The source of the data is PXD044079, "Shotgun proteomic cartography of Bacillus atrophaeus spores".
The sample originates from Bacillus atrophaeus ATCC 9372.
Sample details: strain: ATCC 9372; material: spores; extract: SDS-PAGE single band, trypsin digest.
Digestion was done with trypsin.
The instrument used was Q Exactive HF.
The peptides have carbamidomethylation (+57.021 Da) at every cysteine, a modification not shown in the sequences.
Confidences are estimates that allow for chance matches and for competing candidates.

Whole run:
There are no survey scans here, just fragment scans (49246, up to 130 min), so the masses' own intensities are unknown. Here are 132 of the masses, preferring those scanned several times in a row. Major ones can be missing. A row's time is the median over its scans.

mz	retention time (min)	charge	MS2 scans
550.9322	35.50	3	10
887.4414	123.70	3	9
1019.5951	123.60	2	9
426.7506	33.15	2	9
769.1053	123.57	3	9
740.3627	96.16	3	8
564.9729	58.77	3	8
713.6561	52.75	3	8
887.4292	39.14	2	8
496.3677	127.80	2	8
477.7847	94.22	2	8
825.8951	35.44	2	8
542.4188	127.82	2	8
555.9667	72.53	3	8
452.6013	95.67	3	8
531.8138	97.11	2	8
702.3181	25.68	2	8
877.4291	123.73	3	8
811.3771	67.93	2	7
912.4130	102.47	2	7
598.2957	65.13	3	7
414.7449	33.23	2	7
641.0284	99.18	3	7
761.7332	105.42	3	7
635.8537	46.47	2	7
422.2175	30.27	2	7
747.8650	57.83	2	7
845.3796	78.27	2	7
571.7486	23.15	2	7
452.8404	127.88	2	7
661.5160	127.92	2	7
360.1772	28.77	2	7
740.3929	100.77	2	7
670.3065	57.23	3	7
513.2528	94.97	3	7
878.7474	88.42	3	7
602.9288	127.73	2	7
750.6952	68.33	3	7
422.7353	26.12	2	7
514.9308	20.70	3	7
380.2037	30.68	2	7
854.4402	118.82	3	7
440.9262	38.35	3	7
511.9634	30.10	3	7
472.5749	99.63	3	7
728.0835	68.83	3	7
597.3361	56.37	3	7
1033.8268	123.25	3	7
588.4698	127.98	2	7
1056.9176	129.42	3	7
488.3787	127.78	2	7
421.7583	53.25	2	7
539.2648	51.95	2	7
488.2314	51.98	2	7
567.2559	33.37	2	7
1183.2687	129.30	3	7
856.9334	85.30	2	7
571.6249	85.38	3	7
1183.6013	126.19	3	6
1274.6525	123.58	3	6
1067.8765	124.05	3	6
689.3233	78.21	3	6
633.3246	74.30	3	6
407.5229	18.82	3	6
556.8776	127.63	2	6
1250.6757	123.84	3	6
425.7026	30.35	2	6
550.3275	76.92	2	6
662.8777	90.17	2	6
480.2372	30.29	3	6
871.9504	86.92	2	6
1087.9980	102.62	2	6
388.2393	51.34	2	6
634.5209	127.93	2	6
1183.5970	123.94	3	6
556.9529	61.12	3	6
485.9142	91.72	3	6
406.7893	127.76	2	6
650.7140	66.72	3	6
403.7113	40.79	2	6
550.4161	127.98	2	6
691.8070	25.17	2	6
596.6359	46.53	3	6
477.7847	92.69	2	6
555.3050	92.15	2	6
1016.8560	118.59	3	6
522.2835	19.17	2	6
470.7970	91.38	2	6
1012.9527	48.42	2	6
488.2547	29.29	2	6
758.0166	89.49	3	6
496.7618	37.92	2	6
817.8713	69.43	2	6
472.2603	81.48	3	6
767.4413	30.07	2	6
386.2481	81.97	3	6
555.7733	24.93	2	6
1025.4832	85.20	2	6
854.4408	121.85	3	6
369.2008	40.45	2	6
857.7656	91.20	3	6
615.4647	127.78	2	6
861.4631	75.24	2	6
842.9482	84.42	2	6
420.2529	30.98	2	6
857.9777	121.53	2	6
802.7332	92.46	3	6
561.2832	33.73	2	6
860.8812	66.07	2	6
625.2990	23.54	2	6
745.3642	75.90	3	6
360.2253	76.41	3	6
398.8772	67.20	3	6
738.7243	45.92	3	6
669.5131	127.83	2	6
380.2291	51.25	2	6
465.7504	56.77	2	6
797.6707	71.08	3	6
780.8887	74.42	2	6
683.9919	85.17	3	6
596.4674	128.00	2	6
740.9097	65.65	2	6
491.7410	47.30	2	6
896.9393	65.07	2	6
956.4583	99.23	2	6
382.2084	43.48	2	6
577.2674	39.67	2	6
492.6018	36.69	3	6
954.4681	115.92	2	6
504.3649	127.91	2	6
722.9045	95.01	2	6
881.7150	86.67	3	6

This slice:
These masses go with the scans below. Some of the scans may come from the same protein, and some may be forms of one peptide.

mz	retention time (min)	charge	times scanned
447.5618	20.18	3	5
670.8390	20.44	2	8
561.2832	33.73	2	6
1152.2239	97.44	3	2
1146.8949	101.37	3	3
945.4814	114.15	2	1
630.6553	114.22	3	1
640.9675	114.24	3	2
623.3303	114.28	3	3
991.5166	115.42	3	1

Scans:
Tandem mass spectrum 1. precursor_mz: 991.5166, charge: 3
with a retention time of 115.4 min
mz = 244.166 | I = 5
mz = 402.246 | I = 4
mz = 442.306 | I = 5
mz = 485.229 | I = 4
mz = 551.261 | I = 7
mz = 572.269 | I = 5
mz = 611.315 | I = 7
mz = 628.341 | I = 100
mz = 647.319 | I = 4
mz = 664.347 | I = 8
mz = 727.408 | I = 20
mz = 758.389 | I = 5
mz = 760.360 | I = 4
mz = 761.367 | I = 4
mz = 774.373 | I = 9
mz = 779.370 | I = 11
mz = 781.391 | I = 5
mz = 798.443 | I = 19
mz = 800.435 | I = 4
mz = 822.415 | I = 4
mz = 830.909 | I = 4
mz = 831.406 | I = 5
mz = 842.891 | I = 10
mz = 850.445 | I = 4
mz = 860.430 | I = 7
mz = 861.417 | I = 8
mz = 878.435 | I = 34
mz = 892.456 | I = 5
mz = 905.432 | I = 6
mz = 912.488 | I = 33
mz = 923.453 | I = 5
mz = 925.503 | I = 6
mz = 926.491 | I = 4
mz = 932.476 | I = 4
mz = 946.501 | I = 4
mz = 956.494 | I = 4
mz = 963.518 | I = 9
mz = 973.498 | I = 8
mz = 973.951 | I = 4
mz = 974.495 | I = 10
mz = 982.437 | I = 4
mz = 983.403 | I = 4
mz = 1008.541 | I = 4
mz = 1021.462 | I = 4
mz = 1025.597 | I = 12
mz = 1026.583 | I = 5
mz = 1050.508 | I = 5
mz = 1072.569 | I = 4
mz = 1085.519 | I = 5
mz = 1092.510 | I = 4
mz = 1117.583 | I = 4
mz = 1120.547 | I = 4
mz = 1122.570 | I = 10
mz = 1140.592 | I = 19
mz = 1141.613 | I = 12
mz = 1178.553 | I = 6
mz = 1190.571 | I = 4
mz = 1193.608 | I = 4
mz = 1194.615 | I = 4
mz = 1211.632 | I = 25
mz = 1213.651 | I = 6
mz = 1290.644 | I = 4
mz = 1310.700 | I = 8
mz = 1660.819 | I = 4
Peak identities:
* 402.246 = y3
* 572.269 = b6
* 611.315 = y5-NH3
* 628.341 = y5
* 727.408 = y6
* 774.373 = b15^2
* 798.443 = y7
* 830.909 = b16^2
* 831.406 = b16^2 M+1
* 861.417 = b9
* 912.488 = y8
* 1008.541 = y9-NH3
* 1085.519 = b11-H2O
* 1122.570 = b22^2
* 1140.592 = y10
* 1190.571 = b12
* 1193.608 = y11-H2O
* 1194.615 = y11-NH3
* 1211.632 = y11
* 1310.700 = y12
* 1660.819 = b16
Call: AVEGNTAFANKSVEELVADLNAVPENIR at M+2, 90%

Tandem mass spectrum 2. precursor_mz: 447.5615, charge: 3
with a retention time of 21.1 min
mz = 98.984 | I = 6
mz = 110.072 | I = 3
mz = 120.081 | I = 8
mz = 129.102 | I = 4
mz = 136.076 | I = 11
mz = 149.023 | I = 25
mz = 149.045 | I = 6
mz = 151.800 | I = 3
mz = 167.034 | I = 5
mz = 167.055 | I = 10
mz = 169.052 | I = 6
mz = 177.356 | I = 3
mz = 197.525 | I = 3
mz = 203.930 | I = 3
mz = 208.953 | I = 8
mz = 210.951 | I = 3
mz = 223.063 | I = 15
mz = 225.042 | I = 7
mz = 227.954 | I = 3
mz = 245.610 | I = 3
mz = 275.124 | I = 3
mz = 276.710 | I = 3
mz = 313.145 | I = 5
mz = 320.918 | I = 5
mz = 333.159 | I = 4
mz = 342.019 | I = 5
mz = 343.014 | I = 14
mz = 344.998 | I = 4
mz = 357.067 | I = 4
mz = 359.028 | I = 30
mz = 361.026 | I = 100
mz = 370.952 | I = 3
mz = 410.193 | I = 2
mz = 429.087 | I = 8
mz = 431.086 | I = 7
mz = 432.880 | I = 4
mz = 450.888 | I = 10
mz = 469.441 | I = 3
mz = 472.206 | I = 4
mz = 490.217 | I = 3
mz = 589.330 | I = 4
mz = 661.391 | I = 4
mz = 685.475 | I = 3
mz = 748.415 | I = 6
Peak identities:
* 110.072 = imm H
* 129.102 = y1-H2O
* 136.076 = imm Y
* 245.610 = b4^2
* 275.124 = b2
* 472.206 = b4-H2O
* 490.217 = b4
* 589.330 = y5
Call: HHNTYVTNLNK, 90%

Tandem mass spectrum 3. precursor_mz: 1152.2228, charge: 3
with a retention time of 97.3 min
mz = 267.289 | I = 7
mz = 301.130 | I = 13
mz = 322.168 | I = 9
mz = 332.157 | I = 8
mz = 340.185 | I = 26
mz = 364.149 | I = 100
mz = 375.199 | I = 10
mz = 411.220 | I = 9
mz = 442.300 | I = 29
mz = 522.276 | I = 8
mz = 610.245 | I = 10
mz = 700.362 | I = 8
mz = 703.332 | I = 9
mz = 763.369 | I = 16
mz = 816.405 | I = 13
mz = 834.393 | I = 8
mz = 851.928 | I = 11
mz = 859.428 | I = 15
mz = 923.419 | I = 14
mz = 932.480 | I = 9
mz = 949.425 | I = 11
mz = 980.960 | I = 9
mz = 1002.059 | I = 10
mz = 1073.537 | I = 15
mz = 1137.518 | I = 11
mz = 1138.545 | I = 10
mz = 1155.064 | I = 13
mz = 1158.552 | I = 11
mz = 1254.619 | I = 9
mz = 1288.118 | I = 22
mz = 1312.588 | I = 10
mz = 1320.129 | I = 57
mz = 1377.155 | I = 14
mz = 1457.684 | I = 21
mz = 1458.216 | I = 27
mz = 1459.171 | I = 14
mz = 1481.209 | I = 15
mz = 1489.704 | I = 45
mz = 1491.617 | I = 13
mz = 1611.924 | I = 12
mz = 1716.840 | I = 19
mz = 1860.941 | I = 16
Peak identities:
* 332.157 = int(PYA)
* 340.185 = int(ELP)
* 364.149 = b3
* 411.220 = int(ALEP)
* 522.276 = y4
* 610.245 = int(PYAYD)
* 703.332 = b6
* 816.405 = b7
* 1254.619 = y10
* 1288.118 = y22-CH4SO^2
* 1320.129 = y22^2
* 1481.209 = y25-NH3^2
* 1489.704 = y25^2
* 1716.840 = y14
Call: AYELPELPYAYDALEPHIDKETM[+15.9949]NIHHTK, 90%

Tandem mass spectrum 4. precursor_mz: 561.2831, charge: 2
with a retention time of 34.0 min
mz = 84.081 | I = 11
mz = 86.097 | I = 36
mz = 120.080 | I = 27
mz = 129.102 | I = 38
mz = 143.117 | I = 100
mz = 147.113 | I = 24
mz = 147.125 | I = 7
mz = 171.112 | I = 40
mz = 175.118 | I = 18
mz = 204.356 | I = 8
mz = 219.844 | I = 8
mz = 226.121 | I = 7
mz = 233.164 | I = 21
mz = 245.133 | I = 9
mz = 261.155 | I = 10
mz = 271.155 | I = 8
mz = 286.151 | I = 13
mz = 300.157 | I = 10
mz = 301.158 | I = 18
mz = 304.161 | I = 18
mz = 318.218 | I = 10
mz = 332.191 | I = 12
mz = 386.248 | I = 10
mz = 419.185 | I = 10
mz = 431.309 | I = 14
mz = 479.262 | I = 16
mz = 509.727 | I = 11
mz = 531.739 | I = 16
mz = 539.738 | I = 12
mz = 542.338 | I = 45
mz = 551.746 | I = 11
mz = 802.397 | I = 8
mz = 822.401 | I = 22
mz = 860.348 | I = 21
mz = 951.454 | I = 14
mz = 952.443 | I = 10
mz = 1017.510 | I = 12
Peak identities:
* 84.081 = imm K-NH3
* 120.080 = imm F
* 129.102 = y1-H2O
* 143.117 = a2
* 147.113 = y1
* 171.112 = b2
* 261.155 = y2
* 300.157 = b3
* 332.191 = y3
* 479.262 = y4
* 822.401 = y8
* 951.454 = y9
Call: AVEGNTAFANK, 99%

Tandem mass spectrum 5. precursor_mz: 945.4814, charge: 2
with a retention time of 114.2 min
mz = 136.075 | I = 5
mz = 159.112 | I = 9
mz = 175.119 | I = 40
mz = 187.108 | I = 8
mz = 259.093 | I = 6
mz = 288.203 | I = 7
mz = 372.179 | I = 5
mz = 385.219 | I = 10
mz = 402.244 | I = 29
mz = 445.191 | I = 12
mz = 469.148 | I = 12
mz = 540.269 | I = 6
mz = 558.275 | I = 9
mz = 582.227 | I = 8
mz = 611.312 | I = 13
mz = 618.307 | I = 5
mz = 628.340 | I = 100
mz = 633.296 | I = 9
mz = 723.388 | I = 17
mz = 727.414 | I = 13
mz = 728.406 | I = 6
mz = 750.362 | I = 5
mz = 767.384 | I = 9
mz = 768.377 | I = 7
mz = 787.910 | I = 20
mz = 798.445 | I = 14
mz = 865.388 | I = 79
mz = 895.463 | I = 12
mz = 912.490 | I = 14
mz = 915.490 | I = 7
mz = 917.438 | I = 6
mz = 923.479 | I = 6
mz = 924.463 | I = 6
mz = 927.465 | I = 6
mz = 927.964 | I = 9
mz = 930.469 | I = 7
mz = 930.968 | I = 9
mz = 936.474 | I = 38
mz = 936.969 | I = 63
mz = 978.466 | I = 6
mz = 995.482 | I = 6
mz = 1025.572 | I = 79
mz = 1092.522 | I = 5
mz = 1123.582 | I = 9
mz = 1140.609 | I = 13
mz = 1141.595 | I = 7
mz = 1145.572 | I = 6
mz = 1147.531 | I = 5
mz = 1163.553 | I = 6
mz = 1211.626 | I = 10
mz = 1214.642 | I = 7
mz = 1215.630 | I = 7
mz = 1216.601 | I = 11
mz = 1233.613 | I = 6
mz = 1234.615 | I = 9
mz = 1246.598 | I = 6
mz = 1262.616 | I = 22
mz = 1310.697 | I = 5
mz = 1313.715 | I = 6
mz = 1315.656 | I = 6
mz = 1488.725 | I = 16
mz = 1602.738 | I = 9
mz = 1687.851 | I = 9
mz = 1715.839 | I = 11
Peak identities: -
Call: none found

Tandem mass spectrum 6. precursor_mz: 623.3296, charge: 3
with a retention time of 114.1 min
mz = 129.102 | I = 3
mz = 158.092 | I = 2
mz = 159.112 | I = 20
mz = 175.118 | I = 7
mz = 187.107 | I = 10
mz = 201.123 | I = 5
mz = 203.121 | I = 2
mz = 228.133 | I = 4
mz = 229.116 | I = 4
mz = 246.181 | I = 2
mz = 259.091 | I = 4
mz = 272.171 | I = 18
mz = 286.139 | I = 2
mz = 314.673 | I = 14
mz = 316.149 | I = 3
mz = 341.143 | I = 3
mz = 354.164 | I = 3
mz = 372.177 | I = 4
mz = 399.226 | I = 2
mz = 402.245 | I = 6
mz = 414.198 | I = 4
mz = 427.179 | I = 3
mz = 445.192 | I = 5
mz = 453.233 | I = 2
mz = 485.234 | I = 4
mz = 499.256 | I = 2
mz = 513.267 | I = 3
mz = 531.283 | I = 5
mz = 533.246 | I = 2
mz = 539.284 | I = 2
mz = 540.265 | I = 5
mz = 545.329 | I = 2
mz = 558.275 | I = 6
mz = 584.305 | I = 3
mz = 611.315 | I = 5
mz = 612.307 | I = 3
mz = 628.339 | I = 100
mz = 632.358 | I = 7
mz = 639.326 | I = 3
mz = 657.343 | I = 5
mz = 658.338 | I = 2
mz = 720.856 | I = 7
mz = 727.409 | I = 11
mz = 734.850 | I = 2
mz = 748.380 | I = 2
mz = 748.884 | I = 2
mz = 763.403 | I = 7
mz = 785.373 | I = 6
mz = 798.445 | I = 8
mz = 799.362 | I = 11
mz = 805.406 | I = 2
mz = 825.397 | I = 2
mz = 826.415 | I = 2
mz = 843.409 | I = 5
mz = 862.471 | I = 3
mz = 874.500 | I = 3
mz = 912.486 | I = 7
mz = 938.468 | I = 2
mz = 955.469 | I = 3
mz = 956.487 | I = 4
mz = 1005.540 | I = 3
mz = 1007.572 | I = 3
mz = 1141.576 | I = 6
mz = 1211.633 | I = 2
Peak identities:
* 158.092 = y1-NH3
* 159.112 = a2
* 175.118 = y1
* 187.107 = b2
* 201.123 = int(VE-CO)
* 228.133 = int(LN)
* 229.116 = int(VE)
* 259.091 = int(EE)
* 286.139 = int(VAD)
* 314.673 = y5^2
* 316.149 = b3
* 341.143 = int(PEN)
* 354.164 = int(EEL-H2O)
* 372.177 = int(EEL)
* 402.245 = y3
* 414.198 = int(ADLN)
* 427.179 = b4-H2O
* 445.192 = b4
* 531.283 = y4
* 540.265 = b5-H2O
* 558.275 = b5
* 611.315 = y5-NH3
* 628.339 = y5
* 657.343 = b6
* 727.409 = y6
* 798.445 = y7
* 825.397 = b8-H2O
* 843.409 = b8
* 912.486 = y8
* 956.487 = b9
* 1141.576 = b11
* 1211.633 = y11
Call: SVEELVADLNAVPENIR, 99%

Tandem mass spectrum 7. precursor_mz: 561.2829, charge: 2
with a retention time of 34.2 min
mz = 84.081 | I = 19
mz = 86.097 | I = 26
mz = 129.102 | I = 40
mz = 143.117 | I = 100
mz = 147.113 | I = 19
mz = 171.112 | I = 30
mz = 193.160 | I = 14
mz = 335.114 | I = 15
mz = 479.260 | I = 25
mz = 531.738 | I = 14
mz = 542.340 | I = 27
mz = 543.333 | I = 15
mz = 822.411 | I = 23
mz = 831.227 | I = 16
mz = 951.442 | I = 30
Same precursor as scan 4 and at about the same time. Recurring here: scan 4's b2, y1, y4, y8 and y9.
Peak identities:
* 84.081 = imm K-NH3
* 129.102 = y1-H2O
* 143.117 = a2
* 147.113 = y1
* 171.112 = b2
* 479.260 = y4
* 822.411 = y8
* 951.442 = y9
Call: AVEGNTAFANK, 90%

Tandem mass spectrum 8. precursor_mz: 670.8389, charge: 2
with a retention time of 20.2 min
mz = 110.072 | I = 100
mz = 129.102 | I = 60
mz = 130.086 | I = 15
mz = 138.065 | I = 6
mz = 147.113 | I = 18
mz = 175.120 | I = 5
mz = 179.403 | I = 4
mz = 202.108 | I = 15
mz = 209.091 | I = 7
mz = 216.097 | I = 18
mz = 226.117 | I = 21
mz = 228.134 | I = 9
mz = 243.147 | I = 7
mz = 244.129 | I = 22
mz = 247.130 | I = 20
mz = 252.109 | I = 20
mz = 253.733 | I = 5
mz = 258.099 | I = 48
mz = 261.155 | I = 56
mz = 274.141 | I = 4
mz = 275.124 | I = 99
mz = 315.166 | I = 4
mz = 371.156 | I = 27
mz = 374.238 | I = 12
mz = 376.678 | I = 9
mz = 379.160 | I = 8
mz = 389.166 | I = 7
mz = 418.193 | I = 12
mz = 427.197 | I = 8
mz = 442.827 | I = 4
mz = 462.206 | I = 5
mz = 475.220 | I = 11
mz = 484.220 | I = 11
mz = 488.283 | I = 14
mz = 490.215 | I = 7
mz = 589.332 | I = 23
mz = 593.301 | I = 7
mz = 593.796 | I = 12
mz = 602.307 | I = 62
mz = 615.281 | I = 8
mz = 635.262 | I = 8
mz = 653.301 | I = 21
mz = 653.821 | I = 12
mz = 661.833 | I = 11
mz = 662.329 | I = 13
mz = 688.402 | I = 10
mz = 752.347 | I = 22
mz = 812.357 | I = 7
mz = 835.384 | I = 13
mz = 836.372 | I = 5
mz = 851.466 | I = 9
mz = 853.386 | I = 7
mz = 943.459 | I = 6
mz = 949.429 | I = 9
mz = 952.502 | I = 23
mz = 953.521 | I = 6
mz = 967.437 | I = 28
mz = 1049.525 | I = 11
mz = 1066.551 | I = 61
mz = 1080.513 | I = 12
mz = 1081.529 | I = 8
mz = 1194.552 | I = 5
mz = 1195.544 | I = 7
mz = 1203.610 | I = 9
The same neutral mass as scan 2, at another charge. Shared peaks include that scan's b2, b4 and y5.
Peak identities:
* 110.072 = imm H
* 129.102 = y1-H2O
* 130.086 = y1-NH3
* 147.113 = y1
* 216.097 = int(NT)
* 228.134 = int(NL)
* 243.147 = y2-H2O
* 244.129 = y2-NH3
* 247.130 = a2
* 252.109 = int(HN)
* 261.155 = y2
* 275.124 = b2
* 315.166 = int(VTN)
* 371.156 = b3-H2O
* 374.238 = y3
* 376.678 = b6^2
* 379.160 = int(NTY)
* 389.166 = b3
* 418.193 = b7-H2O^2
* 427.197 = b7^2
* 475.220 = b8-H2O^2
* 484.220 = b8^2
* 488.283 = y4
* 490.215 = b4
* 589.332 = y5
* 593.301 = y10-H2O^2
* 593.796 = y10-NH3^2
* 602.307 = y10^2
* 635.262 = b5-H2O
* 661.833 = precursor-H2O^2
* 662.329 = precursor-NH3^2
* 688.402 = y6
* 752.347 = b6
* 835.384 = b7-H2O
* 836.372 = b7-NH3
* 851.466 = y7
* 853.386 = b7
* 949.429 = b8-H2O
* 952.502 = y8
* 967.437 = b8
* 1049.525 = y9-NH3
* 1066.551 = y9
* 1080.513 = b9
* 1194.552 = b10
* 1203.610 = y10
Call: HHNTYVTNLNK, 99%

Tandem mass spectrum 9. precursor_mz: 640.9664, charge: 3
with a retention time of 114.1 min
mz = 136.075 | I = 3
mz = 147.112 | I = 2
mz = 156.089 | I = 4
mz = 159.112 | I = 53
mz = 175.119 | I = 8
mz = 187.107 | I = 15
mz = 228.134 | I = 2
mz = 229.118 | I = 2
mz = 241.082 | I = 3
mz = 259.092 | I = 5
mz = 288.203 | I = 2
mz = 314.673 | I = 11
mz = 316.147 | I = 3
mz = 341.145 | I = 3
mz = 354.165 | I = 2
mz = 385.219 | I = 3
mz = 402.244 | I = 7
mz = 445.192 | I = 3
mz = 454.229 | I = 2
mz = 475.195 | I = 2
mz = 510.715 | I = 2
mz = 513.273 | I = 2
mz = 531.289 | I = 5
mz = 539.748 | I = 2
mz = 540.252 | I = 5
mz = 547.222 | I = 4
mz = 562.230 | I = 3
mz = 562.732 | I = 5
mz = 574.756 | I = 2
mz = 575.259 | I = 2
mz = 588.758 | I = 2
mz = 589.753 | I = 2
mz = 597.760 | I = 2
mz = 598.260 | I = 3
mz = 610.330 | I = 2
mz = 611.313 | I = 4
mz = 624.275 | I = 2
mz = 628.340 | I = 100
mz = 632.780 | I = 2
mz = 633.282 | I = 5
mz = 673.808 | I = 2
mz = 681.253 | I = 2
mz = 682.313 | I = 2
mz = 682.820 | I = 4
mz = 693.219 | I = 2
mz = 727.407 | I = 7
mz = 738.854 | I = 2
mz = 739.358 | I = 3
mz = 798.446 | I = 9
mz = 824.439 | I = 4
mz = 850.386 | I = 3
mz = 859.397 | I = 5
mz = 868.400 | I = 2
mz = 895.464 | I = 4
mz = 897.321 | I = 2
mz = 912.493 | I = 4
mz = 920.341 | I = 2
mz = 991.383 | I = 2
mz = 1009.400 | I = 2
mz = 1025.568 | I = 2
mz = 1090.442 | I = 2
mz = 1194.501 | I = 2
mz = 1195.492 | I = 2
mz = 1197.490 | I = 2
Compared with scan 6, the neutral mass is about 52.91 Da heavier. The peaks in common include scan 6's y1, y3, y4, y5, y5^2, y6, y7 and y8. Shifted by that mass: scan 6's b9 to 1009.400, b11 to 1194.501.
Peak identities:
* 159.112 = a2
* 175.119 = y1
* 187.107 = b2
* 228.134 = int(LN)
* 229.118 = int(VE)
* 241.082 = int(EE-H2O)
* 259.092 = int(EE)
* 288.203 = y2
* 314.673 = y5^2
* 316.147 = b3
* 341.145 = int(PEN)
* 385.219 = y3-NH3
* 402.244 = y3
* 445.192 = b4
* 454.229 = int(PENI)
* 513.273 = y4-H2O
* 531.289 = y4
* 610.330 = y5-H2O
* 611.313 = y5-NH3
* 628.340 = y5
* 632.780 = y11^2
* 673.808 = y12-NH3^2
* 682.313 = y12^2
* 727.407 = y6
* 738.854 = y13^2
* 739.358 = y13^2 M+1
* 798.446 = y7
* 895.464 = y8-NH3
* 912.493 = y8
* 991.383 = b9-H2O
* 1009.400 = b9
* 1025.568 = y9
* 1194.501 = b11
Call: SVEELVADLNAVPENIR, carrying an iron(III) ion in place of three protons (+52.911 Da) at an undetermined site, 90%

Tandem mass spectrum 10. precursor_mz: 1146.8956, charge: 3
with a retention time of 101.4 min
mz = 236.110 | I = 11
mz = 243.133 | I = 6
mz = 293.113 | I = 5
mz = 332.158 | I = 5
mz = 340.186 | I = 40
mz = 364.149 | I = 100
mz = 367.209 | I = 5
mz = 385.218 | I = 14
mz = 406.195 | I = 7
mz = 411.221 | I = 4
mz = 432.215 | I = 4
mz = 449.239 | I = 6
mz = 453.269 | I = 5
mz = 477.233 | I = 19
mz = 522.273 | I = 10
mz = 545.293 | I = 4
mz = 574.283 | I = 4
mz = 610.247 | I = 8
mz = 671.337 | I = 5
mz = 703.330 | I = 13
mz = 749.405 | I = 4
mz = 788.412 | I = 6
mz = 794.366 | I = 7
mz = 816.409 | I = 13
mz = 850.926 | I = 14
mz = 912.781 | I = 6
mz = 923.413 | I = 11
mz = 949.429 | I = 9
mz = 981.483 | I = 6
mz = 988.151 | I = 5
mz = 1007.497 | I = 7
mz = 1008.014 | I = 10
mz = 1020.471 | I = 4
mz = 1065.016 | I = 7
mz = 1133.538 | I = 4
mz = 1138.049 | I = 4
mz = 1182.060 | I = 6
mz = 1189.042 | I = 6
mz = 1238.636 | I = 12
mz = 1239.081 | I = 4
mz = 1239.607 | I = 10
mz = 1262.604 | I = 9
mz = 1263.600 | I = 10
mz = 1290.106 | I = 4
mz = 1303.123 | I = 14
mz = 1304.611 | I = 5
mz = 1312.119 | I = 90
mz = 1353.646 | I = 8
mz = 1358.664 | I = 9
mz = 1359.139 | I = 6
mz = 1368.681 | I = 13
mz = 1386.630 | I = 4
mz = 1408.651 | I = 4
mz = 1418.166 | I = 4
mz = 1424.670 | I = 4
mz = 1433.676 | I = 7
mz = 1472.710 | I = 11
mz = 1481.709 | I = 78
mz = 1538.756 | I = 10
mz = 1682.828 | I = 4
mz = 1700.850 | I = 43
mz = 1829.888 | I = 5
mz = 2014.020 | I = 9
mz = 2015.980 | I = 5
Relative to scan 3, the neutral mass is about 15.98 Da lighter. Shared peaks include scan 3's b3, b6, b7 and y4. Shifted by that mass, divided by the ion's charge: that scan's y10 to 1238.636, y14 to 1700.850, y22^2 to 1312.119, y25^2 to 1481.709.
Peak identities:
* 243.133 = int(EL)
* 293.113 = int(YE)
* 332.158 = int(PYA)
* 340.186 = int(ELP)
* 364.149 = b3
* 367.209 = y3-H2O
* 385.218 = y3
* 406.195 = int(YEL)
* 411.221 = int(ALEP)
* 432.215 = y7-NH3^2
* 449.239 = a4
* 453.269 = int(LPEL)
* 477.233 = b4
* 522.273 = y4
* 574.283 = b5
* 610.247 = int(PYAYD)
* 671.337 = int(PELPYA)
* 703.330 = b6
* 749.405 = y6
* 788.412 = a7
* 816.409 = b7
* 850.926 = y14^2
* 981.483 = y8
* 1007.497 = y17^2
* 1065.016 = y18^2
* 1138.049 = y19-NH3^2
* 1182.060 = y20^2
* 1238.636 = y10
* 1263.600 = y21^2
* 1303.123 = y22-H2O^2
* 1312.119 = y22^2
* 1353.646 = y11
* 1368.681 = y23^2
* 1424.670 = y24-NH3^2
* 1472.710 = y25-H2O^2
* 1481.709 = y25^2
* 1682.828 = y14-H2O
* 1700.850 = y14
* 1829.888 = y15
* 2014.020 = y17
Call: AYELPELPYAYDALEPHIDKETMNIHHTK, 99%

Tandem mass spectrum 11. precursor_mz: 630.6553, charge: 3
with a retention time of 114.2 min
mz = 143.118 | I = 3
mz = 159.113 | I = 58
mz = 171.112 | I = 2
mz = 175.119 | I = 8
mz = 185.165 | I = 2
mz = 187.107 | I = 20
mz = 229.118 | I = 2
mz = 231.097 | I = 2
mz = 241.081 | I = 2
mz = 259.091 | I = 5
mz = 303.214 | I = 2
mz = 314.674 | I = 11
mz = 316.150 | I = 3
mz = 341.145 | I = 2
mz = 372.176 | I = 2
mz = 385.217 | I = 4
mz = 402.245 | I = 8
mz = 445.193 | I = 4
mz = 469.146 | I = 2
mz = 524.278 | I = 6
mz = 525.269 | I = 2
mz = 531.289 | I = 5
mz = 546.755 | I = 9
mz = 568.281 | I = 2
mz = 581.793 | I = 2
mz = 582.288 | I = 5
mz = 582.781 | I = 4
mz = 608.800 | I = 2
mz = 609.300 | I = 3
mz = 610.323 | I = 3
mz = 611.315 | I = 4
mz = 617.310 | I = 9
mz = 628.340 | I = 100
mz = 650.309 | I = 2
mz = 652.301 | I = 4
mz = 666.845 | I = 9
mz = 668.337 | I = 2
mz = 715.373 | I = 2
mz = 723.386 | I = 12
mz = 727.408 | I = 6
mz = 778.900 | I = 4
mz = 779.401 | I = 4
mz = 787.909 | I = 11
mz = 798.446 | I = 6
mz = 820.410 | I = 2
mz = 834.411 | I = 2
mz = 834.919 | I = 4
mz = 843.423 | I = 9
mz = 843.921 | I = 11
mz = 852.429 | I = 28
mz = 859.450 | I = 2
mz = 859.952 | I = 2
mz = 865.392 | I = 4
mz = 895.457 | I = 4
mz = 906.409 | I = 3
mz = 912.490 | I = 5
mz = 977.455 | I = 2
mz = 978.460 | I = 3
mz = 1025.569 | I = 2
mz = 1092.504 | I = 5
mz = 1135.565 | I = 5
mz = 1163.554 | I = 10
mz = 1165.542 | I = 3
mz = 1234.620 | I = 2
Against scan 6, the neutral mass is about 21.98 Da heavier. Shared peaks include that scan's y1, y3, y4, y5, y5^2, y6, y7 and y8. Shifted by that mass: that scan's b8 to 865.392, b11 to 1163.554.
Peak identities:
* 143.118 = int(VA-CO)
* 159.113 = a2
* 171.112 = int(VA)
* 175.119 = y1
* 187.107 = b2
* 229.118 = int(VE)
* 231.097 = int(EE-CO)
* 241.081 = int(EE-H2O)
* 259.091 = int(EE)
* 314.674 = y5^2
* 316.150 = b3
* 341.145 = int(PEN)
* 372.176 = int(EEL)
* 385.217 = y3-NH3
* 402.245 = y3
* 445.193 = b4
* 531.289 = y4
* 581.793 = y10^2
* 608.800 = y11-NH3^2
* 609.300 = y11-NH3^2 M+1
* 611.315 = y5-NH3
* 617.310 = y11^2
* 628.340 = y5
* 666.845 = y12^2
* 723.386 = y13^2
* 727.408 = y6
* 778.900 = y14-H2O^2
* 779.401 = y14-NH3^2
* 787.909 = y14^2
* 798.446 = y7
* 843.423 = y15-H2O^2
* 843.921 = y15-NH3^2
* 852.429 = y15^2
* 865.392 = b8
* 895.457 = y8-NH3
* 912.490 = y8
* 1025.569 = y9
* 1135.565 = a11
* 1163.554 = b11
Call: SVEELVADLNAVPENIR with a sodium ion in place of a proton (+21.982 Da); the site is not settled, 90%

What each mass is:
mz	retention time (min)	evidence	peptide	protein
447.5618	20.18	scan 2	HHNTYVTNLNK	Superoxide dismutase (A0ABM5LYY9)
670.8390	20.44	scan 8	HHNTYVTNLNK	Superoxide dismutase (A0ABM5LYY9)
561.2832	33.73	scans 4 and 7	AVEGNTAFANK	Superoxide dismutase (A0ABM5LYY9)
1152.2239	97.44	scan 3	AYELPELPYAYDALEPHIDKETM[+15.9949]NIHHTK	Superoxide dismutase (A0ABM5LYY9)
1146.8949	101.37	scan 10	AYELPELPYAYDALEPHIDKETMNIHHTK	Superoxide dismutase (A0ABM5LYY9)
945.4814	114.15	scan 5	no label	-
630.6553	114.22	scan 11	SVEELVADLNAVPENIR with a sodium ion in place of a proton (+21.982 Da) (unlocalised)	Superoxide dismutase (A0ABM5LYY9)
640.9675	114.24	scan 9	SVEELVADLNAVPENIR with an iron(III) ion in place of three protons (+52.911 Da) (unlocalised)	Superoxide dismutase (A0ABM5LYY9)
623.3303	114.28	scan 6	SVEELVADLNAVPENIR	Superoxide dismutase (A0ABM5LYY9)
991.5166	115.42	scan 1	AVEGNTAFANKSVEELVADLNAVPENIR at M+2	Superoxide dismutase (A0ABM5LYY9)

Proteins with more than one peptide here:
- Scans 1, 2, 3, 4, 6, 7, 8, 9, 10 and 11: 5 peptides of Superoxide dismutase (BATR1942_10825, A0ABM5LYY9). These scans cover residues 2-69 of its 202 residues.